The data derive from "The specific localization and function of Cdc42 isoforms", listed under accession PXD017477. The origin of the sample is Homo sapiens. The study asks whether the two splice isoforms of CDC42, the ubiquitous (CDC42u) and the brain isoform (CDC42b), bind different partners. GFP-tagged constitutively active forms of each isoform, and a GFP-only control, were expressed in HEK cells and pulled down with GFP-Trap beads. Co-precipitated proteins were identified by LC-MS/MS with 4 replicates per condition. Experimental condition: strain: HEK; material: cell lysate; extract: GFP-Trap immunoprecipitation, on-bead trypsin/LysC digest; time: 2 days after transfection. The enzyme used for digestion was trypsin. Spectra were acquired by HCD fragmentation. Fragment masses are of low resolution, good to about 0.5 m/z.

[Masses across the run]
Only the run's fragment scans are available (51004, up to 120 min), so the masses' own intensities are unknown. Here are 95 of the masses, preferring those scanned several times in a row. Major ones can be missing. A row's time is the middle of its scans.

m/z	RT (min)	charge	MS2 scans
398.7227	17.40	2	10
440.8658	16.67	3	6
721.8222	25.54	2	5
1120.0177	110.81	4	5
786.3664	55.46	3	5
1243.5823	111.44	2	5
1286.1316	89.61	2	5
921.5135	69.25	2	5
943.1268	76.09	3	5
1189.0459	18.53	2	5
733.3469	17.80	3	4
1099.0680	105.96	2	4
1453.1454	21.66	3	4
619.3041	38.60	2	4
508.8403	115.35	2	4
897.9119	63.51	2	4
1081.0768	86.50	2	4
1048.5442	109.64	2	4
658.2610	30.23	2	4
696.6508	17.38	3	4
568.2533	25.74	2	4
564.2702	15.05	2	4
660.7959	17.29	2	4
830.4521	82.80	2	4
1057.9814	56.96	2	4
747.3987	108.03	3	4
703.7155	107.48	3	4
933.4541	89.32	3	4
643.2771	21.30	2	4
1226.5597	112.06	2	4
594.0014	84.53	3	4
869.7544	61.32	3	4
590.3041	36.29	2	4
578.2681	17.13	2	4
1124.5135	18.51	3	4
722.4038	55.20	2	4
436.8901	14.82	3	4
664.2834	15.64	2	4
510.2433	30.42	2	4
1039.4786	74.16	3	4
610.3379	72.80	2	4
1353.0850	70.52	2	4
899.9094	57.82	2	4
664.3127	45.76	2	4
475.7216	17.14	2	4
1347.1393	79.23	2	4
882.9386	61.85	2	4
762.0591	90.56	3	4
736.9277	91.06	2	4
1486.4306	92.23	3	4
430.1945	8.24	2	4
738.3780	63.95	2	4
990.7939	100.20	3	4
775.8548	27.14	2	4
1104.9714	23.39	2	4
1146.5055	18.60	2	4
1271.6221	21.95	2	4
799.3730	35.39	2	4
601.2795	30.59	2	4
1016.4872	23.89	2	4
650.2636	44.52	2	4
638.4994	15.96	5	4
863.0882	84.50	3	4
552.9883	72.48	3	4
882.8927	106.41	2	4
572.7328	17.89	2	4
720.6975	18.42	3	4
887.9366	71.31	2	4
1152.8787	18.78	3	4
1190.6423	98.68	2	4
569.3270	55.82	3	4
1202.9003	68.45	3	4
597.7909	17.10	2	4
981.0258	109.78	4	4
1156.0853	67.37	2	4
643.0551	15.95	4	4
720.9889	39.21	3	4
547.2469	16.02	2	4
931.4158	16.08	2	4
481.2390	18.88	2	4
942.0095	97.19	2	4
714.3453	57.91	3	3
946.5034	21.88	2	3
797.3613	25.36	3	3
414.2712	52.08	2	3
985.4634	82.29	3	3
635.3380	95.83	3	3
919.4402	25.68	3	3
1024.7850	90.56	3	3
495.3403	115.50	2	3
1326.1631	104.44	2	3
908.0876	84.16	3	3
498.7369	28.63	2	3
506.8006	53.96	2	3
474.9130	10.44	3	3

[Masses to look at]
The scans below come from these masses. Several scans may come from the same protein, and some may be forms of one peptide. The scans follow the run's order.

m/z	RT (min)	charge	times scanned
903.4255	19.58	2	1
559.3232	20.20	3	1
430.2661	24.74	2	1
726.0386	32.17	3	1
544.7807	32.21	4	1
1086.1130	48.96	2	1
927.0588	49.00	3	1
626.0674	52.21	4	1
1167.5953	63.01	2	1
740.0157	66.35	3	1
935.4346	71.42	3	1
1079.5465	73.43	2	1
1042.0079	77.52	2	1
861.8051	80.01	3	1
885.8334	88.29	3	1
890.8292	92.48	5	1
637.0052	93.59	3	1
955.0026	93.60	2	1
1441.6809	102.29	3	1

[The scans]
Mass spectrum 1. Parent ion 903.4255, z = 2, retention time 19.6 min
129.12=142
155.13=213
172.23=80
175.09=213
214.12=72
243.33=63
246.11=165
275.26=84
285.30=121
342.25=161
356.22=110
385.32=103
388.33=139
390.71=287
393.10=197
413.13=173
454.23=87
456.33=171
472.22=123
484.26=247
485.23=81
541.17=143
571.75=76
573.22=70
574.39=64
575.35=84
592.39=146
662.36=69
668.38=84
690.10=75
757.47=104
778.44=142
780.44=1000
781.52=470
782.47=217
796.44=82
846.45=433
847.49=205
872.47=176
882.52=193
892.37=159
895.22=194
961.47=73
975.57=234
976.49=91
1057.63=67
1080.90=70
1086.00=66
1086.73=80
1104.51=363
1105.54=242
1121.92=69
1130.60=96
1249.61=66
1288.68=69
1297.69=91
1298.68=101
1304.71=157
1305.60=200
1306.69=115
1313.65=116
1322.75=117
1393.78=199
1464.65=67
Suggested sequence: KAAAAAW(diox)EEPSSGNGTAR
Estimated confidence: 90%
Ions assigned:
129.12=142 (unassigned)
155.13=213 (unassigned)
172.23=80 (a2)
175.09=213 (y1)
214.12=72 (unassigned)
243.33=63 (a3)
246.11=165 (y2)
275.26=84 (unassigned)
285.30=121 (unassigned)
342.25=161 (b4)
356.22=110 (unassigned)
385.32=103 (a5)
388.33=139 (unassigned)
390.71=287 (unassigned)
393.10=197 (unassigned)
413.13=173 (b5)
454.23=87 (unassigned)
456.33=171 (a6)
472.22=123 (unassigned)
484.26=247 (b6)
485.23=81 (b6 isotope)
541.17=143 (unassigned)
571.75=76 (unassigned)
573.22=70 (unassigned)
574.39=64 (unassigned)
575.35=84 (y6)
592.39=146 (unassigned)
662.36=69 (y7)
668.38=84 (unassigned)
690.10=75 (unassigned)
757.47=104 (unassigned)
778.44=142 (unassigned)
780.44=1000 (unassigned)
781.52=470 (unassigned)
782.47=217 (unassigned)
796.44=82 (unassigned)
846.45=433 (y9)
847.49=205 (y9 isotope)
872.47=176 (unassigned)
882.52=193 (unassigned)
892.37=159 (unassigned)
895.22=194 (unassigned)
961.47=73 (unassigned)
975.57=234 (y10)
976.49=91 (y10 isotope)
1057.63=67 (b10)
1080.90=70 (unassigned)
1086.00=66 (unassigned)
1086.73=80 (unassigned)
1104.51=363 (y11)
1105.54=242 (y11 isotope)
1121.92=69 (unassigned)
1130.60=96 (unassigned)
1249.61=66 (unassigned)
1288.68=69 (b13)
1297.69=91 (unassigned)
1298.68=101 (unassigned)
1304.71=157 (unassigned)
1305.60=200 (y12-NH3)
1306.69=115 (y12-NH3 isotope)
1313.65=116 (unassigned)
1322.75=117 (unassigned)
1393.78=199 (unassigned)
1464.65=67 (y14)

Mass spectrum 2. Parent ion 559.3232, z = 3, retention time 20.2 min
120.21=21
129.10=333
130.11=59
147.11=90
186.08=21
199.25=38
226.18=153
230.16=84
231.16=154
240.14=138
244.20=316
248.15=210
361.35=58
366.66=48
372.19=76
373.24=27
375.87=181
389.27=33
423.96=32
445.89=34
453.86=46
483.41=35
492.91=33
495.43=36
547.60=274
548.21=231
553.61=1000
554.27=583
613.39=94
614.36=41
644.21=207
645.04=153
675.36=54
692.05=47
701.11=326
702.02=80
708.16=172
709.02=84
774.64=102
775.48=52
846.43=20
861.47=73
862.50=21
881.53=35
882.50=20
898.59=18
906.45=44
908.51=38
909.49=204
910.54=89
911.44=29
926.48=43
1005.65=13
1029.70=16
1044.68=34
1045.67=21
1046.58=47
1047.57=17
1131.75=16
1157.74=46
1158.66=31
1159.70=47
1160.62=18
Suggested sequence: QFLFRPHHIQKPK
Estimated confidence: 99%
Ions assigned:
120.21=21 (imm F)
129.10=333 (y1-H2O)
130.11=59 (unassigned)
147.11=90 (y1)
186.08=21 (unassigned)
199.25=38 (unassigned)
226.18=153 (y2-H2O)
230.16=84 (unassigned)
231.16=154 (unassigned)
240.14=138 (unassigned)
244.20=316 (y2)
248.15=210 (a2)
361.35=58 (a3)
366.66=48 (unassigned)
372.19=76 (unassigned)
373.24=27 (unassigned)
375.87=181 (y6++)
389.27=33 (b3)
423.96=32 (unassigned)
445.89=34 (unassigned)
453.86=46 (unassigned)
483.41=35 (unassigned)
492.91=33 (y8++)
495.43=36 (unassigned)
547.60=274 (unassigned)
548.21=231 (unassigned)
553.61=1000 (precursor-H2O+++)
554.27=583 (unassigned)
613.39=94 (y5)
614.36=41 (y5 isotope)
644.21=207 (unassigned)
645.04=153 (unassigned)
675.36=54 (b5-NH3)
692.05=47 (unassigned)
701.11=326 (y11++)
702.02=80 (unassigned)
708.16=172 (b11-H2O++)
709.02=84 (unassigned)
774.64=102 (y12++)
775.48=52 (unassigned)
846.43=20 (unassigned)
861.47=73 (unassigned)
862.50=21 (unassigned)
881.53=35 (unassigned)
882.50=20 (unassigned)
898.59=18 (unassigned)
906.45=44 (unassigned)
908.51=38 (b7-H2O)
909.49=204 (b7-NH3)
910.54=89 (b7-NH3 isotope)
911.44=29 (unassigned)
926.48=43 (b7)
1005.65=13 (unassigned)
1029.70=16 (unassigned)
1044.68=34 (unassigned)
1045.67=21 (unassigned)
1046.58=47 (b8-NH3)
1047.57=17 (b8-NH3 isotope)
1131.75=16 (unassigned)
1157.74=46 (unassigned)
1158.66=31 (unassigned)
1159.70=47 (b9-NH3)
1160.62=18 (b9-NH3 isotope)

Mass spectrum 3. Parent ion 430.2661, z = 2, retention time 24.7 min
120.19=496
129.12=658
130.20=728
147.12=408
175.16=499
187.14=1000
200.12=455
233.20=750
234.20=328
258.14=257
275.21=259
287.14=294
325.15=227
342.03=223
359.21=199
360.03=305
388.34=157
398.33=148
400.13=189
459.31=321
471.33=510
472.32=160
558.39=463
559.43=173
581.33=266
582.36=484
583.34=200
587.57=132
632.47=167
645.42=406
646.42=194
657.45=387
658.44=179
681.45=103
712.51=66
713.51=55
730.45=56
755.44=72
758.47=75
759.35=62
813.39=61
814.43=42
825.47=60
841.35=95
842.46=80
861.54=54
Suggested sequence: TTVVAQLK
Estimated confidence: 85%
Runners-up: EKTLLQK (prob. 10%)
The fragments do not clearly separate these candidates.
Ions assigned, assuming the first:
120.19=496 (unassigned)
129.12=658 (y1-H2O)
130.20=728 (unassigned)
147.12=408 (y1)
175.16=499 (a2)
187.14=1000 (unassigned)
200.12=455 (unassigned)
233.20=750 (unassigned)
234.20=328 (unassigned)
258.14=257 (unassigned)
275.21=259 (unassigned)
287.14=294 (unassigned)
325.15=227 (unassigned)
342.03=223 (unassigned)
359.21=199 (unassigned)
360.03=305 (unassigned)
388.34=157 (y3)
398.33=148 (unassigned)
400.13=189 (unassigned)
459.31=321 (y4)
471.33=510 (unassigned)
472.32=160 (unassigned)
558.39=463 (y5)
559.43=173 (y5 isotope)
581.33=266 (unassigned)
582.36=484 (b6-H2O)
583.34=200 (unassigned)
587.57=132 (unassigned)
632.47=167 (unassigned)
645.42=406 (unassigned)
646.42=194 (unassigned)
657.45=387 (y6)
658.44=179 (y6 isotope)
681.45=103 (unassigned)
712.51=66 (unassigned)
713.51=55 (unassigned)
730.45=56 (unassigned)
755.44=72 (unassigned)
758.47=75 (y7)
759.35=62 (unassigned)
813.39=61 (unassigned)
814.43=42 (unassigned)
825.47=60 (unassigned)
841.35=95 (unassigned)
842.46=80 (unassigned)
861.54=54 (unassigned)

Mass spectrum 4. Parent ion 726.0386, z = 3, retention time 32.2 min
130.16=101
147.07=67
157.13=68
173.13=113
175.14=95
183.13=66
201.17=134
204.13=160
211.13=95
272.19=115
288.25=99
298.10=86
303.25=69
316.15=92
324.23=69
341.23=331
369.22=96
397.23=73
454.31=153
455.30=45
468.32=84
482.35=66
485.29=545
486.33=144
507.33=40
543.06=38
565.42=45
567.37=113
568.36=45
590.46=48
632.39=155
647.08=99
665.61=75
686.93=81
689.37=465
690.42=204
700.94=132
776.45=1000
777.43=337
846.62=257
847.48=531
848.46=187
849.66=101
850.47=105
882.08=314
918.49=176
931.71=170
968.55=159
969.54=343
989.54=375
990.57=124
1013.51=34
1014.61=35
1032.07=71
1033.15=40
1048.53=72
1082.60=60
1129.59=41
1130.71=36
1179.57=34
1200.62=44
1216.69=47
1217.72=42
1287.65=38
Suggested sequence: LDQKYEMHELLRQM(ox)GIR
Estimated confidence: 50%
Runners-up: LDQKYEM(ox)HELLRQMGIR (prob. 45%)
Same sequence; the site is what is uncertain.
Ions assigned, assuming the first:
130.16=101 (unassigned)
147.07=67 (unassigned)
157.13=68 (y1-H2O)
173.13=113 (y3++)
175.14=95 (y1)
183.13=66 (unassigned)
201.17=134 (a2)
204.13=160 (unassigned)
211.13=95 (b2-H2O)
272.19=115 (unassigned)
288.25=99 (y2)
298.10=86 (unassigned)
303.25=69 (unassigned)
316.15=92 (unassigned)
324.23=69 (unassigned)
341.23=331 (unassigned)
369.22=96 (unassigned)
397.23=73 (unassigned)
454.31=153 (unassigned)
455.30=45 (unassigned)
468.32=84 (b4-NH3)
482.35=66 (unassigned)
485.29=545 (b4)
486.33=144 (b4 isotope)
507.33=40 (unassigned)
543.06=38 (unassigned)
565.42=45 (unassigned)
567.37=113 (unassigned)
568.36=45 (unassigned)
590.46=48 (unassigned)
632.39=155 (unassigned)
647.08=99 (unassigned)
665.61=75 (unassigned)
686.93=81 (unassigned)
689.37=465 (unassigned)
690.42=204 (unassigned)
700.94=132 (unassigned)
776.45=1000 (y6)
777.43=337 (unassigned)
846.62=257 (y13++)
847.48=531 (unassigned)
848.46=187 (unassigned)
849.66=101 (unassigned)
850.47=105 (unassigned)
882.08=314 (unassigned)
918.49=176 (unassigned)
931.71=170 (unassigned)
968.55=159 (unassigned)
969.54=343 (unassigned)
989.54=375 (unassigned)
990.57=124 (unassigned)
1013.51=34 (unassigned)
1014.61=35 (unassigned)
1032.07=71 (y16++)
1033.15=40 (unassigned)
1048.53=72 (unassigned)
1082.60=60 (unassigned)
1129.59=41 (unassigned)
1130.71=36 (unassigned)
1179.57=34 (unassigned)
1200.62=44 (unassigned)
1216.69=47 (unassigned)
1217.72=42 (unassigned)
1287.65=38 (b10)

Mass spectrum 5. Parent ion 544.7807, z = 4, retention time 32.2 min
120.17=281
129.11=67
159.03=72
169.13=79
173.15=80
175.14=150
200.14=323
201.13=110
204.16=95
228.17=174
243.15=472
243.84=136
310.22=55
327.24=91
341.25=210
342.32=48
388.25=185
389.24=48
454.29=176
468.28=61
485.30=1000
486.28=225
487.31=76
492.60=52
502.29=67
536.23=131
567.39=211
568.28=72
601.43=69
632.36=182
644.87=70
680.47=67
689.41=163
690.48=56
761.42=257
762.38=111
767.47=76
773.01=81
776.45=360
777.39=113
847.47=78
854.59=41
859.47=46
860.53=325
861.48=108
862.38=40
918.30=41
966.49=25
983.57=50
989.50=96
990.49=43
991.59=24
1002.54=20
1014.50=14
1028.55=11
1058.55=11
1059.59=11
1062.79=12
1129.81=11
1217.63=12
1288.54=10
Suggested sequence: LDQKYEMHELLRQM(ox)GIR
Estimated confidence: 98%
Ions assigned:
120.17=281 (unassigned)
129.11=67 (unassigned)
159.03=72 (unassigned)
169.13=79 (unassigned)
173.15=80 (y3++)
175.14=150 (y1)
200.14=323 (unassigned)
201.13=110 (unassigned)
204.16=95 (unassigned)
228.17=174 (unassigned)
243.15=472 (b4++)
243.84=136 (unassigned)
310.22=55 (unassigned)
327.24=91 (y3-H2O)
341.25=210 (unassigned)
342.32=48 (unassigned)
388.25=185 (unassigned)
389.24=48 (unassigned)
454.29=176 (unassigned)
468.28=61 (b4-NH3)
485.30=1000 (b4)
486.28=225 (b4 isotope)
487.31=76 (unassigned)
492.60=52 (unassigned)
502.29=67 (unassigned)
536.23=131 (unassigned)
567.39=211 (unassigned)
568.28=72 (unassigned)
601.43=69 (unassigned)
632.36=182 (unassigned)
644.87=70 (unassigned)
680.47=67 (unassigned)
689.41=163 (unassigned)
690.48=56 (unassigned)
761.42=257 (unassigned)
762.38=111 (unassigned)
767.47=76 (unassigned)
773.01=81 (unassigned)
776.45=360 (y6)
777.39=113 (unassigned)
847.47=78 (unassigned)
854.59=41 (unassigned)
859.47=46 (unassigned)
860.53=325 (unassigned)
861.48=108 (unassigned)
862.38=40 (unassigned)
918.30=41 (unassigned)
966.49=25 (unassigned)
983.57=50 (unassigned)
989.50=96 (unassigned)
990.49=43 (unassigned)
991.59=24 (unassigned)
1002.54=20 (y8)
1014.50=14 (unassigned)
1028.55=11 (unassigned)
1058.55=11 (unassigned)
1059.59=11 (unassigned)
1062.79=12 (unassigned)
1129.81=11 (unassigned)
1217.63=12 (unassigned)
1288.54=10 (unassigned)

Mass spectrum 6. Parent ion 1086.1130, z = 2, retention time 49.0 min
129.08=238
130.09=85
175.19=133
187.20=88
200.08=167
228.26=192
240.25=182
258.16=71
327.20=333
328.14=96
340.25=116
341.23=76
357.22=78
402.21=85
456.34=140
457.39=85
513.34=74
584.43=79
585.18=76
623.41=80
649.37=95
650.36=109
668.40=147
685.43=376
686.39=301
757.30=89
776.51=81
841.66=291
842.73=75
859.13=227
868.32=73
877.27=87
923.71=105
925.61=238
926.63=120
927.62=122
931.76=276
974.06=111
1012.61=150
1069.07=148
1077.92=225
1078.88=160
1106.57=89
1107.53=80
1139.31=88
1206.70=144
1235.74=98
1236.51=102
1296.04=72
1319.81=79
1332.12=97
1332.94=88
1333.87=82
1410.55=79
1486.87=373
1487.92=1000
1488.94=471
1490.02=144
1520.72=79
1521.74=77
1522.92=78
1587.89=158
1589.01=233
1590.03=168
Suggested sequence: NLVEKTPALVNAAVTYSKPR
Estimated confidence: 90%
Ions assigned:
129.08=238 (unassigned)
130.09=85 (unassigned)
175.19=133 (y1)
187.20=88 (unassigned)
200.08=167 (a2)
228.26=192 (b2)
240.25=182 (unassigned)
258.16=71 (unassigned)
327.20=333 (b3)
328.14=96 (unassigned)
340.25=116 (unassigned)
341.23=76 (unassigned)
357.22=78 (unassigned)
402.21=85 (unassigned)
456.34=140 (b4)
457.39=85 (unassigned)
513.34=74 (unassigned)
584.43=79 (b5)
585.18=76 (unassigned)
623.41=80 (unassigned)
649.37=95 (unassigned)
650.36=109 (y5)
668.40=147 (b6-NH3)
685.43=376 (b6)
686.39=301 (unassigned)
757.30=89 (unassigned)
776.51=81 (unassigned)
841.66=291 (unassigned)
842.73=75 (unassigned)
859.13=227 (unassigned)
868.32=73 (unassigned)
877.27=87 (unassigned)
923.71=105 (unassigned)
925.61=238 (unassigned)
926.63=120 (unassigned)
927.62=122 (unassigned)
931.76=276 (unassigned)
974.06=111 (unassigned)
1012.61=150 (unassigned)
1069.07=148 (unassigned)
1077.92=225 (unassigned)
1078.88=160 (unassigned)
1106.57=89 (y10)
1107.53=80 (y10 isotope)
1139.31=88 (unassigned)
1206.70=144 (unassigned)
1235.74=98 (unassigned)
1236.51=102 (unassigned)
1296.04=72 (unassigned)
1319.81=79 (unassigned)
1332.12=97 (unassigned)
1332.94=88 (unassigned)
1333.87=82 (unassigned)
1410.55=79 (unassigned)
1486.87=373 (y14)
1487.92=1000 (unassigned)
1488.94=471 (unassigned)
1490.02=144 (unassigned)
1520.72=79 (unassigned)
1521.74=77 (unassigned)
1522.92=78 (unassigned)
1587.89=158 (y15)
1589.01=233 (unassigned)
1590.03=168 (unassigned)

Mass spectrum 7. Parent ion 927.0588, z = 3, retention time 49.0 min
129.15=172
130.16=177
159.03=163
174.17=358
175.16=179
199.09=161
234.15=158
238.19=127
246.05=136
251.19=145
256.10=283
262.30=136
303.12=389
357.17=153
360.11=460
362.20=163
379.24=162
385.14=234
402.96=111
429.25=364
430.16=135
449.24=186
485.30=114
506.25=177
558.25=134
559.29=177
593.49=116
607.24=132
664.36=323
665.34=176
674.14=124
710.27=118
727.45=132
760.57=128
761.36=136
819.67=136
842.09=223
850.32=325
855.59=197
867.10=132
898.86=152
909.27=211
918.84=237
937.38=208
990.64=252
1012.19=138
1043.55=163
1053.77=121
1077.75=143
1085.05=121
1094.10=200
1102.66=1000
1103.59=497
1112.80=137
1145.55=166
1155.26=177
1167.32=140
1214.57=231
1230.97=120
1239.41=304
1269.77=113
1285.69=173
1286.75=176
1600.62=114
Suggested sequence: [+42.0106]-MEGSEPVAAHQGEEASCSSWGTGSTNK
Estimated confidence: 90%
Ions assigned:
129.15=172 (y1-H2O)
130.16=177 (y1-NH3)
159.03=163 (imm W)
174.17=358 (b1)
175.16=179 (unassigned)
199.09=161 (unassigned)
234.15=158 (unassigned)
238.19=127 (unassigned)
246.05=136 (unassigned)
251.19=145 (unassigned)
256.10=283 (unassigned)
262.30=136 (unassigned)
303.12=389 (b2)
357.17=153 (unassigned)
360.11=460 (b3)
362.20=163 (y3)
379.24=162 (unassigned)
385.14=234 (unassigned)
402.96=111 (unassigned)
429.25=364 (unassigned)
430.16=135 (unassigned)
449.24=186 (y4)
485.30=114 (unassigned)
506.25=177 (y5)
558.25=134 (b5-H2O)
559.29=177 (unassigned)
593.49=116 (unassigned)
607.24=132 (y6)
664.36=323 (y7)
665.34=176 (y7 isotope)
674.14=124 (unassigned)
710.27=118 (unassigned)
727.45=132 (unassigned)
760.57=128 (unassigned)
761.36=136 (unassigned)
819.67=136 (unassigned)
842.09=223 (unassigned)
850.32=325 (y8)
855.59=197 (unassigned)
867.10=132 (unassigned)
898.86=152 (unassigned)
909.27=211 (unassigned)
918.84=237 (unassigned)
937.38=208 (y9)
990.64=252 (unassigned)
1012.19=138 (unassigned)
1043.55=163 (unassigned)
1053.77=121 (unassigned)
1077.75=143 (unassigned)
1085.05=121 (unassigned)
1094.10=200 (unassigned)
1102.66=1000 (y22++)
1103.59=497 (unassigned)
1112.80=137 (unassigned)
1145.55=166 (unassigned)
1155.26=177 (unassigned)
1167.32=140 (y23++)
1214.57=231 (y12)
1230.97=120 (unassigned)
1239.41=304 (y25++)
1269.77=113 (unassigned)
1285.69=173 (y13)
1286.75=176 (y13 isotope)
1600.62=114 (y16)

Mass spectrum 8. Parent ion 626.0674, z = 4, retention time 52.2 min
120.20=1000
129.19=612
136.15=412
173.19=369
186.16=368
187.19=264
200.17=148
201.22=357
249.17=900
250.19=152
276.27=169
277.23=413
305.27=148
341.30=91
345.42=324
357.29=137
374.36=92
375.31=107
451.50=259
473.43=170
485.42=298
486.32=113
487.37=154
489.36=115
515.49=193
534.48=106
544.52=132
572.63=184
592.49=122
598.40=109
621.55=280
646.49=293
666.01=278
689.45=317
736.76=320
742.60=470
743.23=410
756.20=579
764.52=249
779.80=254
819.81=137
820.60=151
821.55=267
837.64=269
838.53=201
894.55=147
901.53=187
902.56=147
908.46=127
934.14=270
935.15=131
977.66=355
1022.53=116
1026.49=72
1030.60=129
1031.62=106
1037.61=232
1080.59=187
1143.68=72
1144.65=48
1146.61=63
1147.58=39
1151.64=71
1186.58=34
Suggested sequence: FETEKNNGAGYFLEHLAFKGTK
Estimated confidence: 99%
Ions assigned:
120.20=1000 (imm F)
129.19=612 (y1-H2O)
136.15=412 (imm Y)
173.19=369 (unassigned)
186.16=368 (unassigned)
187.19=264 (unassigned)
200.17=148 (unassigned)
201.22=357 (unassigned)
249.17=900 (a2)
250.19=152 (unassigned)
276.27=169 (unassigned)
277.23=413 (b2)
305.27=148 (y3)
341.30=91 (unassigned)
345.42=324 (unassigned)
357.29=137 (unassigned)
374.36=92 (unassigned)
375.31=107 (b6++)
451.50=259 (y8++)
473.43=170 (unassigned)
485.42=298 (y12+++)
486.32=113 (unassigned)
487.37=154 (unassigned)
489.36=115 (unassigned)
515.49=193 (unassigned)
534.48=106 (unassigned)
544.52=132 (unassigned)
572.63=184 (y10++)
592.49=122 (unassigned)
598.40=109 (unassigned)
621.55=280 (unassigned)
646.49=293 (unassigned)
666.01=278 (y18+++)
689.45=317 (unassigned)
736.76=320 (b13++)
742.60=470 (y20+++)
743.23=410 (unassigned)
756.20=579 (y13++)
764.52=249 (y7)
779.80=254 (unassigned)
819.81=137 (y15++)
820.60=151 (unassigned)
821.55=267 (unassigned)
837.64=269 (unassigned)
838.53=201 (unassigned)
894.55=147 (unassigned)
901.53=187 (y8)
902.56=147 (unassigned)
908.46=127 (unassigned)
934.14=270 (y17++)
935.15=131 (unassigned)
977.66=355 (unassigned)
1022.53=116 (unassigned)
1026.49=72 (unassigned)
1030.60=129 (y9)
1031.62=106 (y9 isotope)
1037.61=232 (unassigned)
1080.59=187 (unassigned)
1143.68=72 (y10)
1144.65=48 (y10 isotope)
1146.61=63 (unassigned)
1147.58=39 (unassigned)
1151.64=71 (unassigned)
1186.58=34 (unassigned)

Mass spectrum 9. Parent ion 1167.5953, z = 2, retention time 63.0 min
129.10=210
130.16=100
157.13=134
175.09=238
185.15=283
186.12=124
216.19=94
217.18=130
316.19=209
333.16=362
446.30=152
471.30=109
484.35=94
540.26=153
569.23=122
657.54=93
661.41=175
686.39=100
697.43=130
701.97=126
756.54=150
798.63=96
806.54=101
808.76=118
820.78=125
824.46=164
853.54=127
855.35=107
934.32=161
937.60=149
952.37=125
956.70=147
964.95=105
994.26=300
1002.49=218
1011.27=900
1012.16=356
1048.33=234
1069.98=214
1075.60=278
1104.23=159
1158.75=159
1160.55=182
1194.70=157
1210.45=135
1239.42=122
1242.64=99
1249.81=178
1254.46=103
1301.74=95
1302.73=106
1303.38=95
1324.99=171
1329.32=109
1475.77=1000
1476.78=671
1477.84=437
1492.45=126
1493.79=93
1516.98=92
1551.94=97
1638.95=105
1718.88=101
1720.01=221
Suggested sequence: ALEPTGQSGEAVKELYSQLGEK
Estimated confidence: 99%
Ions assigned:
129.10=210 (y1-H2O)
130.16=100 (unassigned)
157.13=134 (a2)
175.09=238 (unassigned)
185.15=283 (b2)
186.12=124 (unassigned)
216.19=94 (unassigned)
217.18=130 (unassigned)
316.19=209 (y3-NH3)
333.16=362 (y3)
446.30=152 (y4)
471.30=109 (unassigned)
484.35=94 (a5)
540.26=153 (unassigned)
569.23=122 (b6)
657.54=93 (unassigned)
661.41=175 (y6)
686.39=100 (unassigned)
697.43=130 (b7)
701.97=126 (unassigned)
756.54=150 (unassigned)
798.63=96 (unassigned)
806.54=101 (y7-H2O)
808.76=118 (unassigned)
820.78=125 (unassigned)
824.46=164 (y7 or b9-NH3)
853.54=127 (unassigned)
855.35=107 (unassigned)
934.32=161 (unassigned)
937.60=149 (y8)
952.37=125 (unassigned)
956.70=147 (unassigned)
964.95=105 (unassigned)
994.26=300 (unassigned)
1002.49=218 (unassigned)
1011.27=900 (y19++)
1012.16=356 (unassigned)
1048.33=234 (unassigned)
1069.98=214 (unassigned)
1075.60=278 (y20++)
1104.23=159 (unassigned)
1158.75=159 (precursor-H2O++)
1160.55=182 (unassigned)
1194.70=157 (y10)
1210.45=135 (unassigned)
1239.42=122 (unassigned)
1242.64=99 (unassigned)
1249.81=178 (unassigned)
1254.46=103 (unassigned)
1301.74=95 (unassigned)
1302.73=106 (unassigned)
1303.38=95 (unassigned)
1324.99=171 (unassigned)
1329.32=109 (unassigned)
1475.77=1000 (y13-H2O)
1476.78=671 (y13-H2O isotope)
1477.84=437 (unassigned)
1492.45=126 (unassigned)
1493.79=93 (y13)
1516.98=92 (unassigned)
1551.94=97 (unassigned)
1638.95=105 (unassigned)
1718.88=101 (unassigned)
1720.01=221 (unassigned)

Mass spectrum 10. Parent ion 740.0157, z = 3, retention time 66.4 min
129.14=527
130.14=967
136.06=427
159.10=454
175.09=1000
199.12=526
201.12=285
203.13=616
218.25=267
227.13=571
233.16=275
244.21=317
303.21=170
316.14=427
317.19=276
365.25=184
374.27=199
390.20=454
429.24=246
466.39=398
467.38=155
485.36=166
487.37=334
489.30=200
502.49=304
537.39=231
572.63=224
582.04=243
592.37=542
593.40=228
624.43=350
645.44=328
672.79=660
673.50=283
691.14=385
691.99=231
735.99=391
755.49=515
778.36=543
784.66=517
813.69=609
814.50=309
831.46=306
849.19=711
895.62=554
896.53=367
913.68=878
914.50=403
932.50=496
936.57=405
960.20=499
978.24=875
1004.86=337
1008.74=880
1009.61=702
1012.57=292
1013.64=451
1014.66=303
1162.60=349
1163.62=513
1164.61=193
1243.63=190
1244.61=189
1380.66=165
Suggested sequence: TTPEYVFHCQSAVMSATFAK
Estimated confidence: 90%
Ions assigned:
129.14=527 (y1-H2O)
130.14=967 (unassigned)
136.06=427 (imm Y)
159.10=454 (unassigned)
175.09=1000 (a2)
199.12=526 (unassigned)
201.12=285 (y2-NH3)
203.13=616 (b2)
218.25=267 (y2)
227.13=571 (unassigned)
233.16=275 (unassigned)
244.21=317 (unassigned)
303.21=170 (unassigned)
316.14=427 (unassigned)
317.19=276 (unassigned)
365.25=184 (y3)
374.27=199 (unassigned)
390.20=454 (unassigned)
429.24=246 (b4)
466.39=398 (y4)
467.38=155 (y4 isotope)
485.36=166 (unassigned)
487.37=334 (unassigned)
489.30=200 (unassigned)
502.49=304 (unassigned)
537.39=231 (y5)
572.63=224 (unassigned)
582.04=243 (unassigned)
592.37=542 (b5)
593.40=228 (b5 isotope)
624.43=350 (y6)
645.44=328 (unassigned)
672.79=660 (y18+++)
673.50=283 (b6-H2O)
691.14=385 (y13++)
691.99=231 (unassigned)
735.99=391 (unassigned)
755.49=515 (y7)
778.36=543 (unassigned)
784.66=517 (unassigned)
813.69=609 (unassigned)
814.50=309 (unassigned)
831.46=306 (unassigned)
849.19=711 (unassigned)
895.62=554 (y16++)
896.53=367 (unassigned)
913.68=878 (unassigned)
914.50=403 (unassigned)
932.50=496 (unassigned)
936.57=405 (unassigned)
960.20=499 (y17++)
978.24=875 (unassigned)
1004.86=337 (unassigned)
1008.74=880 (y18++)
1009.61=702 (unassigned)
1012.57=292 (y10)
1013.64=451 (unassigned)
1014.66=303 (unassigned)
1162.60=349 (unassigned)
1163.62=513 (unassigned)
1164.61=193 (unassigned)
1243.63=190 (y12)
1244.61=189 (unassigned)
1380.66=165 (y13)

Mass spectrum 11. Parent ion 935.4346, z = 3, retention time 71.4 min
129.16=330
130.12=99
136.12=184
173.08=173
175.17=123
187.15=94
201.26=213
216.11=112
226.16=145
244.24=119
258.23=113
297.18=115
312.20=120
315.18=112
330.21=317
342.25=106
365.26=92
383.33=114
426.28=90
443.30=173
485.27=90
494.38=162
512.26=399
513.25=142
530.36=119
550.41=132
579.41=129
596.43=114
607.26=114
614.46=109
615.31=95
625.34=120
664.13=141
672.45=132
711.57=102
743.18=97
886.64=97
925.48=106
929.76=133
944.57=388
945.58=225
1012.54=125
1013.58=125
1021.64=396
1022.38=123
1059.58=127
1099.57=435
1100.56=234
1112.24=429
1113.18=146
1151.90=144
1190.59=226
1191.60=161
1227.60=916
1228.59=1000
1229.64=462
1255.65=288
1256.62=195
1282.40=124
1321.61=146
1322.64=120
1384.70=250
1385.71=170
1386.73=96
Suggested sequence: DKAQETMDSLAMVEGVSSCQDLYRK
Estimated confidence: 90%
Ions assigned:
129.16=330 (y1-H2O)
130.12=99 (unassigned)
136.12=184 (imm Y)
173.08=173 (unassigned)
175.17=123 (unassigned)
187.15=94 (unassigned)
201.26=213 (unassigned)
216.11=112 (a2)
226.16=145 (b2-H2O)
244.24=119 (b2)
258.23=113 (unassigned)
297.18=115 (b3-H2O)
312.20=120 (unassigned)
315.18=112 (b3)
330.21=317 (unassigned)
342.25=106 (unassigned)
365.26=92 (unassigned)
383.33=114 (unassigned)
426.28=90 (b4-NH3)
443.30=173 (b4)
485.27=90 (unassigned)
494.38=162 (unassigned)
512.26=399 (unassigned)
513.25=142 (unassigned)
530.36=119 (unassigned)
550.41=132 (y9++)
579.41=129 (y4)
596.43=114 (unassigned)
607.26=114 (unassigned)
614.46=109 (unassigned)
615.31=95 (unassigned)
625.34=120 (unassigned)
664.13=141 (unassigned)
672.45=132 (unassigned)
711.57=102 (unassigned)
743.18=97 (unassigned)
886.64=97 (unassigned)
925.48=106 (y7)
929.76=133 (precursor-H2O+++)
944.57=388 (unassigned)
945.58=225 (unassigned)
1012.54=125 (y8)
1013.58=125 (unassigned)
1021.64=396 (unassigned)
1022.38=123 (unassigned)
1059.58=127 (unassigned)
1099.57=435 (y9)
1100.56=234 (y9 isotope)
1112.24=429 (unassigned)
1113.18=146 (unassigned)
1151.90=144 (unassigned)
1190.59=226 (b11)
1191.60=161 (b11 isotope)
1227.60=916 (unassigned)
1228.59=1000 (unassigned)
1229.64=462 (unassigned)
1255.65=288 (y11)
1256.62=195 (y11 isotope)
1282.40=124 (unassigned)
1321.61=146 (b12)
1322.64=120 (b12 isotope)
1384.70=250 (y12)
1385.71=170 (y12 isotope)
1386.73=96 (unassigned)

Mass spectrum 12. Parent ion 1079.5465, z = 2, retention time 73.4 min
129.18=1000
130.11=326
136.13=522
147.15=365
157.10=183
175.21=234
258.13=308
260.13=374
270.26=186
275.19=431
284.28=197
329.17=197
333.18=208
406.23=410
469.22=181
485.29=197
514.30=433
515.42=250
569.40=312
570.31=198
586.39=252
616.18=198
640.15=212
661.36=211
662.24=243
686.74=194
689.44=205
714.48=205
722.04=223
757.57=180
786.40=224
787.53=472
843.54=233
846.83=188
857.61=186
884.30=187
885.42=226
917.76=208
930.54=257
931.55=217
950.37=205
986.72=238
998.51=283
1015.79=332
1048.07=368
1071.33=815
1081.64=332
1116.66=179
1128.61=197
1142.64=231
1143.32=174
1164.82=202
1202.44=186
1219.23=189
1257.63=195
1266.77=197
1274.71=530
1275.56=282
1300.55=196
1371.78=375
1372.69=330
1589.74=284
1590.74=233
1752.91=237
Suggested sequence: RLEDLSESIVNDFAYMKK
Estimated confidence: 99%
Ions assigned:
129.18=1000 (a1)
130.11=326 (unassigned)
136.13=522 (imm Y)
147.15=365 (y1)
157.10=183 (unassigned)
175.21=234 (unassigned)
258.13=308 (unassigned)
260.13=374 (unassigned)
270.26=186 (b2)
275.19=431 (y2)
284.28=197 (unassigned)
329.17=197 (unassigned)
333.18=208 (unassigned)
406.23=410 (y3)
469.22=181 (unassigned)
485.29=197 (unassigned)
514.30=433 (b4)
515.42=250 (unassigned)
569.40=312 (y4)
570.31=198 (unassigned)
586.39=252 (unassigned)
616.18=198 (unassigned)
640.15=212 (y5)
661.36=211 (unassigned)
662.24=243 (unassigned)
686.74=194 (unassigned)
689.44=205 (unassigned)
714.48=205 (b6)
722.04=223 (unassigned)
757.57=180 (y13-H2O++)
786.40=224 (unassigned)
787.53=472 (y6)
843.54=233 (b7)
846.83=188 (unassigned)
857.61=186 (unassigned)
884.30=187 (unassigned)
885.42=226 (y7-NH3)
917.76=208 (unassigned)
930.54=257 (b8)
931.55=217 (unassigned)
950.37=205 (unassigned)
986.72=238 (unassigned)
998.51=283 (y8-H2O)
1015.79=332 (unassigned)
1048.07=368 (unassigned)
1071.33=815 (unassigned)
1081.64=332 (unassigned)
1116.66=179 (unassigned)
1128.61=197 (unassigned)
1142.64=231 (b10)
1143.32=174 (unassigned)
1164.82=202 (unassigned)
1202.44=186 (unassigned)
1219.23=189 (unassigned)
1257.63=195 (unassigned)
1266.77=197 (unassigned)
1274.71=530 (unassigned)
1275.56=282 (unassigned)
1300.55=196 (unassigned)
1371.78=375 (b12)
1372.69=330 (b12 isotope)
1589.74=284 (b14)
1590.74=233 (b14 isotope)
1752.91=237 (b15)

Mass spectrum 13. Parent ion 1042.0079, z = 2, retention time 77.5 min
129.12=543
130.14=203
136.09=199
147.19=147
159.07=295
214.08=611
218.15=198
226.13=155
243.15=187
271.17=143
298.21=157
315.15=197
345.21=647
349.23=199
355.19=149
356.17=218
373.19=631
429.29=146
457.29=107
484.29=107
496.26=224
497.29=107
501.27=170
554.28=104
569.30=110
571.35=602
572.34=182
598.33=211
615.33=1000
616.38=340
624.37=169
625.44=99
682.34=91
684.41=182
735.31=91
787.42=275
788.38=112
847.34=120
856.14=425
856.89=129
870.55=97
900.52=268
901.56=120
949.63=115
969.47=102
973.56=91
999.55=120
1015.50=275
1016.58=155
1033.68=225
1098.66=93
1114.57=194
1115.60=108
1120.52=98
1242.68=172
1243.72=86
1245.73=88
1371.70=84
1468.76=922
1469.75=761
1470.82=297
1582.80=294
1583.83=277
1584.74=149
Suggested sequence: WWKNPEQVDLYQFMAK
Estimated confidence: 99%
Ions assigned:
129.12=543 (y1-H2O)
130.14=203 (unassigned)
136.09=199 (imm Y)
147.19=147 (y1)
159.07=295 (unassigned)
214.08=611 (unassigned)
218.15=198 (y2)
226.13=155 (unassigned)
243.15=187 (unassigned)
271.17=143 (unassigned)
298.21=157 (unassigned)
315.15=197 (unassigned)
345.21=647 (a2)
349.23=199 (y3)
355.19=149 (b2-H2O)
356.17=218 (unassigned)
373.19=631 (b2)
429.29=146 (unassigned)
457.29=107 (unassigned)
484.29=107 (b3-NH3)
496.26=224 (y4)
497.29=107 (unassigned)
501.27=170 (b3)
554.28=104 (unassigned)
569.30=110 (unassigned)
571.35=602 (unassigned)
572.34=182 (unassigned)
598.33=211 (b4-NH3)
615.33=1000 (b4)
616.38=340 (b4 isotope)
624.37=169 (y5)
625.44=99 (unassigned)
682.34=91 (unassigned)
684.41=182 (a5)
735.31=91 (unassigned)
787.42=275 (y6)
788.38=112 (y6 isotope)
847.34=120 (unassigned)
856.14=425 (y14++)
856.89=129 (unassigned)
870.55=97 (unassigned)
900.52=268 (y7)
901.56=120 (y7 isotope)
949.63=115 (unassigned)
969.47=102 (b7)
973.56=91 (unassigned)
999.55=120 (unassigned)
1015.50=275 (y8)
1016.58=155 (y8 isotope)
1033.68=225 (unassigned)
1098.66=93 (unassigned)
1114.57=194 (y9)
1115.60=108 (y9 isotope)
1120.52=98 (unassigned)
1242.68=172 (y10)
1243.72=86 (y10 isotope)
1245.73=88 (unassigned)
1371.70=84 (y11)
1468.76=922 (y12)
1469.75=761 (y12 isotope)
1470.82=297 (unassigned)
1582.80=294 (y13)
1583.83=277 (y13 isotope)
1584.74=149 (unassigned)

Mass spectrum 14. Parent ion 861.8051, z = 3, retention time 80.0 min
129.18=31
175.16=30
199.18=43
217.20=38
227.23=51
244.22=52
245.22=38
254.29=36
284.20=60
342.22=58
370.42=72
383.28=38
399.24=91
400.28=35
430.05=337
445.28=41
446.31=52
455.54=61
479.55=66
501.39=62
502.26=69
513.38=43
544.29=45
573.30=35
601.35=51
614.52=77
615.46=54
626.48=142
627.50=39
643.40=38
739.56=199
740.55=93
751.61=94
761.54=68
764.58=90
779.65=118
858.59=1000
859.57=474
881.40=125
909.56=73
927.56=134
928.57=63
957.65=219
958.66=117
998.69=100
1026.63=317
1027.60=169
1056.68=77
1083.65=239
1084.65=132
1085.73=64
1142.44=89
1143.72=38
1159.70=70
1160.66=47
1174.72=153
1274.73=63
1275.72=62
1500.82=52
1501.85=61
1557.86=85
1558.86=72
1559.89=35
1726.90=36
Suggested sequence: GRAEVLISTVGPEDCVVPFLTRPK
Estimated confidence: 90%
Ions assigned:
129.18=31 (y1-H2O)
175.16=30 (unassigned)
199.18=43 (unassigned)
217.20=38 (unassigned)
227.23=51 (y2-NH3)
244.22=52 (y2)
245.22=38 (unassigned)
254.29=36 (unassigned)
284.20=60 (unassigned)
342.22=58 (unassigned)
370.42=72 (b7++)
383.28=38 (y3-NH3)
399.24=91 (unassigned)
400.28=35 (unassigned)
430.05=337 (y7++)
445.28=41 (unassigned)
446.31=52 (unassigned)
455.54=61 (unassigned)
479.55=66 (y8++)
501.39=62 (y4)
502.26=69 (unassigned)
513.38=43 (b5)
544.29=45 (unassigned)
573.30=35 (unassigned)
601.35=51 (unassigned)
614.52=77 (y5)
615.46=54 (unassigned)
626.48=142 (b6)
627.50=39 (b6 isotope)
643.40=38 (unassigned)
739.56=199 (b7)
740.55=93 (b7 isotope)
751.61=94 (unassigned)
761.54=68 (y6)
764.58=90 (b15++)
779.65=118 (y14++)
858.59=1000 (y7)
859.57=474 (y7 isotope)
881.40=125 (unassigned)
909.56=73 (b9-H2O)
927.56=134 (b9)
928.57=63 (b9 isotope)
957.65=219 (y8)
958.66=117 (y8 isotope)
998.69=100 (a10)
1026.63=317 (b10)
1027.60=169 (b10 isotope)
1056.68=77 (y9)
1083.65=239 (b11)
1084.65=132 (b11 isotope)
1085.73=64 (unassigned)
1142.44=89 (unassigned)
1143.72=38 (unassigned)
1159.70=70 (y10)
1160.66=47 (y10 isotope)
1174.72=153 (unassigned)
1274.73=63 (y11)
1275.72=62 (y11 isotope)
1500.82=52 (y13)
1501.85=61 (y13 isotope)
1557.86=85 (y14)
1558.86=72 (y14 isotope)
1559.89=35 (unassigned)
1726.90=36 (unassigned)

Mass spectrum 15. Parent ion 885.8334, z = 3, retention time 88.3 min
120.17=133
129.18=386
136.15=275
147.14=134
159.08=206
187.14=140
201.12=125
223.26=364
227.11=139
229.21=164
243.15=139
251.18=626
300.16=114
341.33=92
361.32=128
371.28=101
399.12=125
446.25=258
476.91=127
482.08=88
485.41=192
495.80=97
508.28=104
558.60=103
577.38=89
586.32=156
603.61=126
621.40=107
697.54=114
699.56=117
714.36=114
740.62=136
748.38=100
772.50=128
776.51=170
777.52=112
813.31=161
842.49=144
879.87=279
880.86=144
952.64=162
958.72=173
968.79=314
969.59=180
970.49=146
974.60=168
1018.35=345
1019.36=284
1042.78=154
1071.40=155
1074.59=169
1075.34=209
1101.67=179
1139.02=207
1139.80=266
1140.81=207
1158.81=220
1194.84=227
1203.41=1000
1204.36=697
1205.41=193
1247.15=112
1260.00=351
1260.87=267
Suggested sequence: HLQELVGQETLPRDSPDLLLLLR
Estimated confidence: 99%
Ions assigned:
120.17=133 (unassigned)
129.18=386 (unassigned)
136.15=275 (unassigned)
147.14=134 (unassigned)
159.08=206 (unassigned)
187.14=140 (unassigned)
201.12=125 (y3++)
223.26=364 (a2)
227.11=139 (unassigned)
229.21=164 (unassigned)
243.15=139 (unassigned)
251.18=626 (b2)
300.16=114 (unassigned)
341.33=92 (unassigned)
361.32=128 (unassigned)
371.28=101 (unassigned)
399.12=125 (unassigned)
446.25=258 (unassigned)
476.91=127 (y8++)
482.08=88 (unassigned)
485.41=192 (unassigned)
495.80=97 (unassigned)
508.28=104 (b4)
558.60=103 (unassigned)
577.38=89 (unassigned)
586.32=156 (unassigned)
603.61=126 (unassigned)
621.40=107 (b5)
697.54=114 (unassigned)
699.56=117 (unassigned)
714.36=114 (unassigned)
740.62=136 (y6)
748.38=100 (unassigned)
772.50=128 (unassigned)
776.51=170 (unassigned)
777.52=112 (unassigned)
813.31=161 (unassigned)
842.49=144 (unassigned)
879.87=279 (precursor-H2O+++)
880.86=144 (unassigned)
952.64=162 (y8)
958.72=173 (b17++)
968.79=314 (y17++)
969.59=180 (unassigned)
970.49=146 (unassigned)
974.60=168 (unassigned)
1018.35=345 (y18++)
1019.36=284 (unassigned)
1042.78=154 (unassigned)
1071.40=155 (unassigned)
1074.59=169 (y19++)
1075.34=209 (unassigned)
1101.67=179 (unassigned)
1139.02=207 (y20++)
1139.80=266 (unassigned)
1140.81=207 (unassigned)
1158.81=220 (unassigned)
1194.84=227 (unassigned)
1203.41=1000 (y21++)
1204.36=697 (unassigned)
1205.41=193 (unassigned)
1247.15=112 (unassigned)
1260.00=351 (y22++)
1260.87=267 (unassigned)

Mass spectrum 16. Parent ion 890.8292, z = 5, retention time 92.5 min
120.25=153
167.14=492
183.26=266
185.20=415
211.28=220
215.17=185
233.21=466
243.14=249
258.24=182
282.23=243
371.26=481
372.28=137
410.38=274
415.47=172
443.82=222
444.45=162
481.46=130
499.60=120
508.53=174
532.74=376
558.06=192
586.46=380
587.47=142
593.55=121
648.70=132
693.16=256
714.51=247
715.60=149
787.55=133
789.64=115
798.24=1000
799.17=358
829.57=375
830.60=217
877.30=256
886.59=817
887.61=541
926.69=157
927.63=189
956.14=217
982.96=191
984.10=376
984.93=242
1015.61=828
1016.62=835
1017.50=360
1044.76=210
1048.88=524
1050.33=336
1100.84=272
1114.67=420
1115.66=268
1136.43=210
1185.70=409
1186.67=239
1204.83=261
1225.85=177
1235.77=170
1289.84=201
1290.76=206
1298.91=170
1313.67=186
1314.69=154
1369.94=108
Suggested sequence: EMQENDASMRDVVFNYLHATAFQGTPLAQAVEGPSENVRK
Estimated confidence: 90%
Ions assigned:
120.25=153 (imm F)
167.14=492 (unassigned)
183.26=266 (unassigned)
185.20=415 (unassigned)
211.28=220 (unassigned)
215.17=185 (unassigned)
233.21=466 (a2)
243.14=249 (b2-H2O)
258.24=182 (unassigned)
282.23=243 (unassigned)
371.26=481 (b3-H2O)
372.28=137 (b3-H2O isotope)
410.38=274 (unassigned)
415.47=172 (y7++)
443.82=222 (y8++)
444.45=162 (unassigned)
481.46=130 (unassigned)
499.60=120 (unassigned)
508.53=174 (y9++)
532.74=376 (unassigned)
558.06=192 (y10++)
586.46=380 (unassigned)
587.47=142 (unassigned)
593.55=121 (y11++)
648.70=132 (unassigned)
693.16=256 (y13++)
714.51=247 (y6-H2O)
715.60=149 (y6-H2O isotope)
787.55=133 (unassigned)
789.64=115 (unassigned)
798.24=1000 (y15++)
799.17=358 (unassigned)
829.57=375 (y7)
830.60=217 (y7 isotope)
877.30=256 (unassigned)
886.59=817 (y8)
887.61=541 (y8 isotope)
926.69=157 (unassigned)
927.63=189 (unassigned)
956.14=217 (unassigned)
982.96=191 (y27+++)
984.10=376 (unassigned)
984.93=242 (unassigned)
1015.61=828 (y9)
1016.62=835 (unassigned)
1017.50=360 (unassigned)
1044.76=210 (unassigned)
1048.88=524 (y29+++)
1050.33=336 (y20++)
1100.84=272 (y21++)
1114.67=420 (y10)
1115.66=268 (y10 isotope)
1136.43=210 (y22++)
1185.70=409 (y11)
1186.67=239 (y11 isotope)
1204.83=261 (y23++)
1225.85=177 (unassigned)
1235.77=170 (y34+++)
1289.84=201 (unassigned)
1290.76=206 (unassigned)
1298.91=170 (unassigned)
1313.67=186 (y12)
1314.69=154 (y12 isotope)
1369.94=108 (unassigned)

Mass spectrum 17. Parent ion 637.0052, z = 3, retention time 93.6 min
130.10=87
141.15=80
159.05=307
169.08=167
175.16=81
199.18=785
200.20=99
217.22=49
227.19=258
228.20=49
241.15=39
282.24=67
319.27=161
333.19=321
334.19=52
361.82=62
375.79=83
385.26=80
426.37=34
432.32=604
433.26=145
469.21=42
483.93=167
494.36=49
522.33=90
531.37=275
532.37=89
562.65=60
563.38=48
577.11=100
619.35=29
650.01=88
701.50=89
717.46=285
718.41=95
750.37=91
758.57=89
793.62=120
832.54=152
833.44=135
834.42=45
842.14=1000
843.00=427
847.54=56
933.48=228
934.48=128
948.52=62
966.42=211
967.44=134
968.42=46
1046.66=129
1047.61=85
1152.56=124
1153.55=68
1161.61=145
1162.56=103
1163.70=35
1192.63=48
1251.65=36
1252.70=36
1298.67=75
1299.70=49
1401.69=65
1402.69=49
Suggested sequence: ILPALCHDITDWVVGTR
Estimated confidence: 90%
Ions assigned:
130.10=87 (unassigned)
141.15=80 (unassigned)
159.05=307 (imm W)
169.08=167 (unassigned)
175.16=81 (y1)
199.18=785 (a2)
200.20=99 (unassigned)
217.22=49 (unassigned)
227.19=258 (b2)
228.20=49 (unassigned)
241.15=39 (unassigned)
282.24=67 (unassigned)
319.27=161 (unassigned)
333.19=321 (y3)
334.19=52 (unassigned)
361.82=62 (unassigned)
375.79=83 (unassigned)
385.26=80 (unassigned)
426.37=34 (unassigned)
432.32=604 (y4)
433.26=145 (y4 isotope)
469.21=42 (unassigned)
483.93=167 (unassigned)
494.36=49 (unassigned)
522.33=90 (unassigned)
531.37=275 (y5)
532.37=89 (y5 isotope)
562.65=60 (unassigned)
563.38=48 (unassigned)
577.11=100 (unassigned)
619.35=29 (unassigned)
650.01=88 (y11++)
701.50=89 (y12++)
717.46=285 (y6)
718.41=95 (y6 isotope)
750.37=91 (unassigned)
758.57=89 (unassigned)
793.62=120 (y14++)
832.54=152 (y7)
833.44=135 (unassigned)
834.42=45 (unassigned)
842.14=1000 (y15++)
843.00=427 (unassigned)
847.54=56 (unassigned)
933.48=228 (y8)
934.48=128 (y8 isotope)
948.52=62 (unassigned)
966.42=211 (unassigned)
967.44=134 (unassigned)
968.42=46 (unassigned)
1046.66=129 (y9)
1047.61=85 (y9 isotope)
1152.56=124 (unassigned)
1153.55=68 (unassigned)
1161.61=145 (y10)
1162.56=103 (y10 isotope)
1163.70=35 (unassigned)
1192.63=48 (b11)
1251.65=36 (unassigned)
1252.70=36 (unassigned)
1298.67=75 (y11)
1299.70=49 (y11 isotope)
1401.69=65 (y12)
1402.69=49 (y12 isotope)

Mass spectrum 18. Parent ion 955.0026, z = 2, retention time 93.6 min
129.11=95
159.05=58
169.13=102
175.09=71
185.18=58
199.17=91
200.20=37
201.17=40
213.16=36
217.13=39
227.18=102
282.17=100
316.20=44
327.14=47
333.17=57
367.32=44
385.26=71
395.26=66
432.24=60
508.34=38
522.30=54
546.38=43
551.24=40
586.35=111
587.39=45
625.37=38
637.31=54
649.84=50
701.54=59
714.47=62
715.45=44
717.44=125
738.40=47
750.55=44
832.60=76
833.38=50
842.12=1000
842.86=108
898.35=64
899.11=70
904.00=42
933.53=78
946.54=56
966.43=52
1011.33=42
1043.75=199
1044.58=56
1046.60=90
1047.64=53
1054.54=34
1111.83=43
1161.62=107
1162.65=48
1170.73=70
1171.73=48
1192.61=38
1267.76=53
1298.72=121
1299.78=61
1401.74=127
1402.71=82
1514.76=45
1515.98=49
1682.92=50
The same neutral mass as scan 17, at another charge and at about the same time. Recurring here: scan 17's y8, y9, y10, y11, y11++, y12, y12++ and y15++.
Suggested sequence: ILPALCHDITDWVVGTR
Estimated confidence: 90%
Ions assigned:
129.11=95 (unassigned)
159.05=58 (imm W)
169.13=102 (unassigned)
175.09=71 (y1)
185.18=58 (unassigned)
199.17=91 (a2)
200.20=37 (unassigned)
201.17=40 (unassigned)
213.16=36 (unassigned)
217.13=39 (unassigned)
227.18=102 (b2)
282.17=100 (unassigned)
316.20=44 (y3-NH3)
327.14=47 (unassigned)
333.17=57 (y3)
367.32=44 (a4)
385.26=71 (unassigned)
395.26=66 (b4)
432.24=60 (y4)
508.34=38 (b5)
522.30=54 (unassigned)
546.38=43 (unassigned)
551.24=40 (unassigned)
586.35=111 (unassigned)
587.39=45 (unassigned)
625.37=38 (unassigned)
637.31=54 (unassigned)
649.84=50 (y11++)
701.54=59 (y12++)
714.47=62 (unassigned)
715.45=44 (unassigned)
717.44=125 (y6)
738.40=47 (unassigned)
750.55=44 (unassigned)
832.60=76 (y7)
833.38=50 (unassigned)
842.12=1000 (y15++)
842.86=108 (unassigned)
898.35=64 (unassigned)
899.11=70 (unassigned)
904.00=42 (unassigned)
933.53=78 (y8)
946.54=56 (unassigned)
966.43=52 (unassigned)
1011.33=42 (unassigned)
1043.75=199 (unassigned)
1044.58=56 (unassigned)
1046.60=90 (y9)
1047.64=53 (y9 isotope)
1054.54=34 (unassigned)
1111.83=43 (unassigned)
1161.62=107 (y10)
1162.65=48 (y10 isotope)
1170.73=70 (unassigned)
1171.73=48 (unassigned)
1192.61=38 (b11)
1267.76=53 (unassigned)
1298.72=121 (y11)
1299.78=61 (y11 isotope)
1401.74=127 (y12)
1402.71=82 (y12 isotope)
1514.76=45 (y13)
1515.98=49 (unassigned)
1682.92=50 (y15)

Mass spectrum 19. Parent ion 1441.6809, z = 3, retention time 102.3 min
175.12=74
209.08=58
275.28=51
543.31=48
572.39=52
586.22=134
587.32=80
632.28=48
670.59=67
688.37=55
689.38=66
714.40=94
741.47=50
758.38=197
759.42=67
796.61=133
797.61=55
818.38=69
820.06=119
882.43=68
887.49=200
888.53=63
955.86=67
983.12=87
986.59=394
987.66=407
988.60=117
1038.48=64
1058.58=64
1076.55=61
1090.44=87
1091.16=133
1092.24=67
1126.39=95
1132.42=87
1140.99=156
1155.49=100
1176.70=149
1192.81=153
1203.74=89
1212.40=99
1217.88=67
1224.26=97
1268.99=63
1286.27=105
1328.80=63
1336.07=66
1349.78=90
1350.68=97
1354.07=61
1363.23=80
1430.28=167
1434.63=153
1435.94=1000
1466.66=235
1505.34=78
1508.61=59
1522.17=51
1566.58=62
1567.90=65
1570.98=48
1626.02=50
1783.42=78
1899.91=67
Suggested sequence: EMQENDASMRDVVFNYLHATAFQGTPLAQAVEGPSENVR as its M+1 isotope
Estimated confidence: 60%
Runners-up: EMQENDASMRDVVFN(deam)YLHATAFQGTPLAQAVEGPSENVR (prob. 15%)
The extra dalton could be deamidation or an isotope peak.
Ions assigned, assuming the first:
175.12=74 (y1)
209.08=58 (unassigned)
275.28=51 (unassigned)
543.31=48 (unassigned)
572.39=52 (unassigned)
586.22=134 (y5-H2O)
587.32=80 (unassigned)
632.28=48 (b5)
670.59=67 (unassigned)
688.37=55 (unassigned)
689.38=66 (unassigned)
714.40=94 (unassigned)
741.47=50 (y7-NH3)
758.38=197 (y7)
759.42=67 (y7 isotope)
796.61=133 (unassigned)
797.61=55 (unassigned)
818.38=69 (b7)
820.06=119 (unassigned)
882.43=68 (unassigned)
887.49=200 (y8)
888.53=63 (y8 isotope)
955.86=67 (unassigned)
983.12=87 (unassigned)
986.59=394 (y9)
987.66=407 (unassigned)
988.60=117 (unassigned)
1038.48=64 (unassigned)
1058.58=64 (unassigned)
1076.55=61 (unassigned)
1090.44=87 (b18++ or y30-H2O+++)
1091.16=133 (unassigned)
1092.24=67 (unassigned)
1126.39=95 (b19++)
1132.42=87 (unassigned)
1140.99=156 (y22++)
1155.49=100 (unassigned)
1176.70=149 (b20++)
1192.81=153 (y33+++ or b10)
1203.74=89 (unassigned)
1212.40=99 (b21++)
1217.88=67 (unassigned)
1224.26=97 (unassigned)
1268.99=63 (unassigned)
1286.27=105 (unassigned)
1328.80=63 (unassigned)
1336.07=66 (y25++)
1349.78=90 (b23++)
1350.68=97 (b37+++)
1354.07=61 (unassigned)
1363.23=80 (unassigned)
1430.28=167 (unassigned)
1434.63=153 (unassigned)
1435.94=1000 (unassigned)
1466.66=235 (y14)
1505.34=78 (unassigned)
1508.61=59 (y28++)
1522.17=51 (unassigned)
1566.58=62 (unassigned)
1567.90=65 (y15)
1570.98=48 (unassigned)
1626.02=50 (unassigned)
1783.42=78 (unassigned)
1899.91=67 (y18)

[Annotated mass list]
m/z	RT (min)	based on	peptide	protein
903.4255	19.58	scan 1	KAAAAAW(diox)EEPSSGNGTAR	RCC2
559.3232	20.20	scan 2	QFLFRPHHIQKPK	UBA6
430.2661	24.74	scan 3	TTVVAQLK	-
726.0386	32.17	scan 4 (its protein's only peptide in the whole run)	LDQKYEMHELLRQM(ox)GIR (site uncertain)	SERPINA10 (rests on one peptide)
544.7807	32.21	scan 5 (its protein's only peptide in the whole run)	LDQKYEMHELLRQM(ox)GIR	SERPINA10 (rests on one peptide)
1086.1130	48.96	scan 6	NLVEKTPALVNAAVTYSKPR	ATP5MG
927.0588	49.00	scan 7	[+42.0106]-MEGSEPVAAHQGEEASCSSWGTGSTNK	UBA6
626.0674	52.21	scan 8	FETEKNNGAGYFLEHLAFKGTK	UQCRC1
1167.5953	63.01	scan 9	ALEPTGQSGEAVKELYSQLGEK	NELFB
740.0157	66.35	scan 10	TTPEYVFHCQSAVMSATFAK	DYNC1I2
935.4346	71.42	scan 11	DKAQETMDSLAMVEGVSSCQDLYRK	DNAAF5
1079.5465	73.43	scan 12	RLEDLSESIVNDFAYMKK	TMED10
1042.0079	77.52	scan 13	WWKNPEQVDLYQFMAK	MARS1
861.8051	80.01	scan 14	GRAEVLISTVGPEDCVVPFLTRPK	MARS1
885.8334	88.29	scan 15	HLQELVGQETLPRDSPDLLLLLR	NELFB
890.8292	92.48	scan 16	EMQENDASMRDVVFNYLHATAFQGTPLAQAVEGPSENVRK	UQCRC1
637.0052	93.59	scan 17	ILPALCHDITDWVVGTR	DNAAF5
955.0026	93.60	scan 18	ILPALCHDITDWVVGTR	DNAAF5
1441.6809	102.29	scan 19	EMQENDASMRDVVFNYLHATAFQGTPLAQAVEGPSENVR as its M+1 isotope (uncertain)	UQCRC1, if the peptide is right

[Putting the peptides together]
- Scans 2 and 7: 2 peptides of Ubiquitin-like modifier-activating enzyme 6 (UBA6, A0AVT1). These scans cover residues 1-27 and 509-521 of its 1052 residues.
- Scans 8 and 16: 2 peptides of Cytochrome b-c1 complex subunit 1, mitochondrial (UQCRC1, P31930). These scans cover residues 81-102 and 171-210 of its 480 residues. Scan 19 may belong here too.
- Scans 9 and 15: 2 peptides of Negative elongation factor B (NELFB, Q8WX92). These scans cover residues 321-343 and 526-547 of its 580 residues.
- Scans 11, 17 and 18: 2 peptides of Dynein axonemal assembly factor 5 (DNAAF5, Q86Y56). These scans cover residues 360-376 and 537-561 of its 855 residues.
- Scans 13 and 14: 2 peptides of Methionine--tRNA ligase, cytoplasmic (MARS1, P56192). These scans cover residues 24-47 and 539-554 of its 900 residues.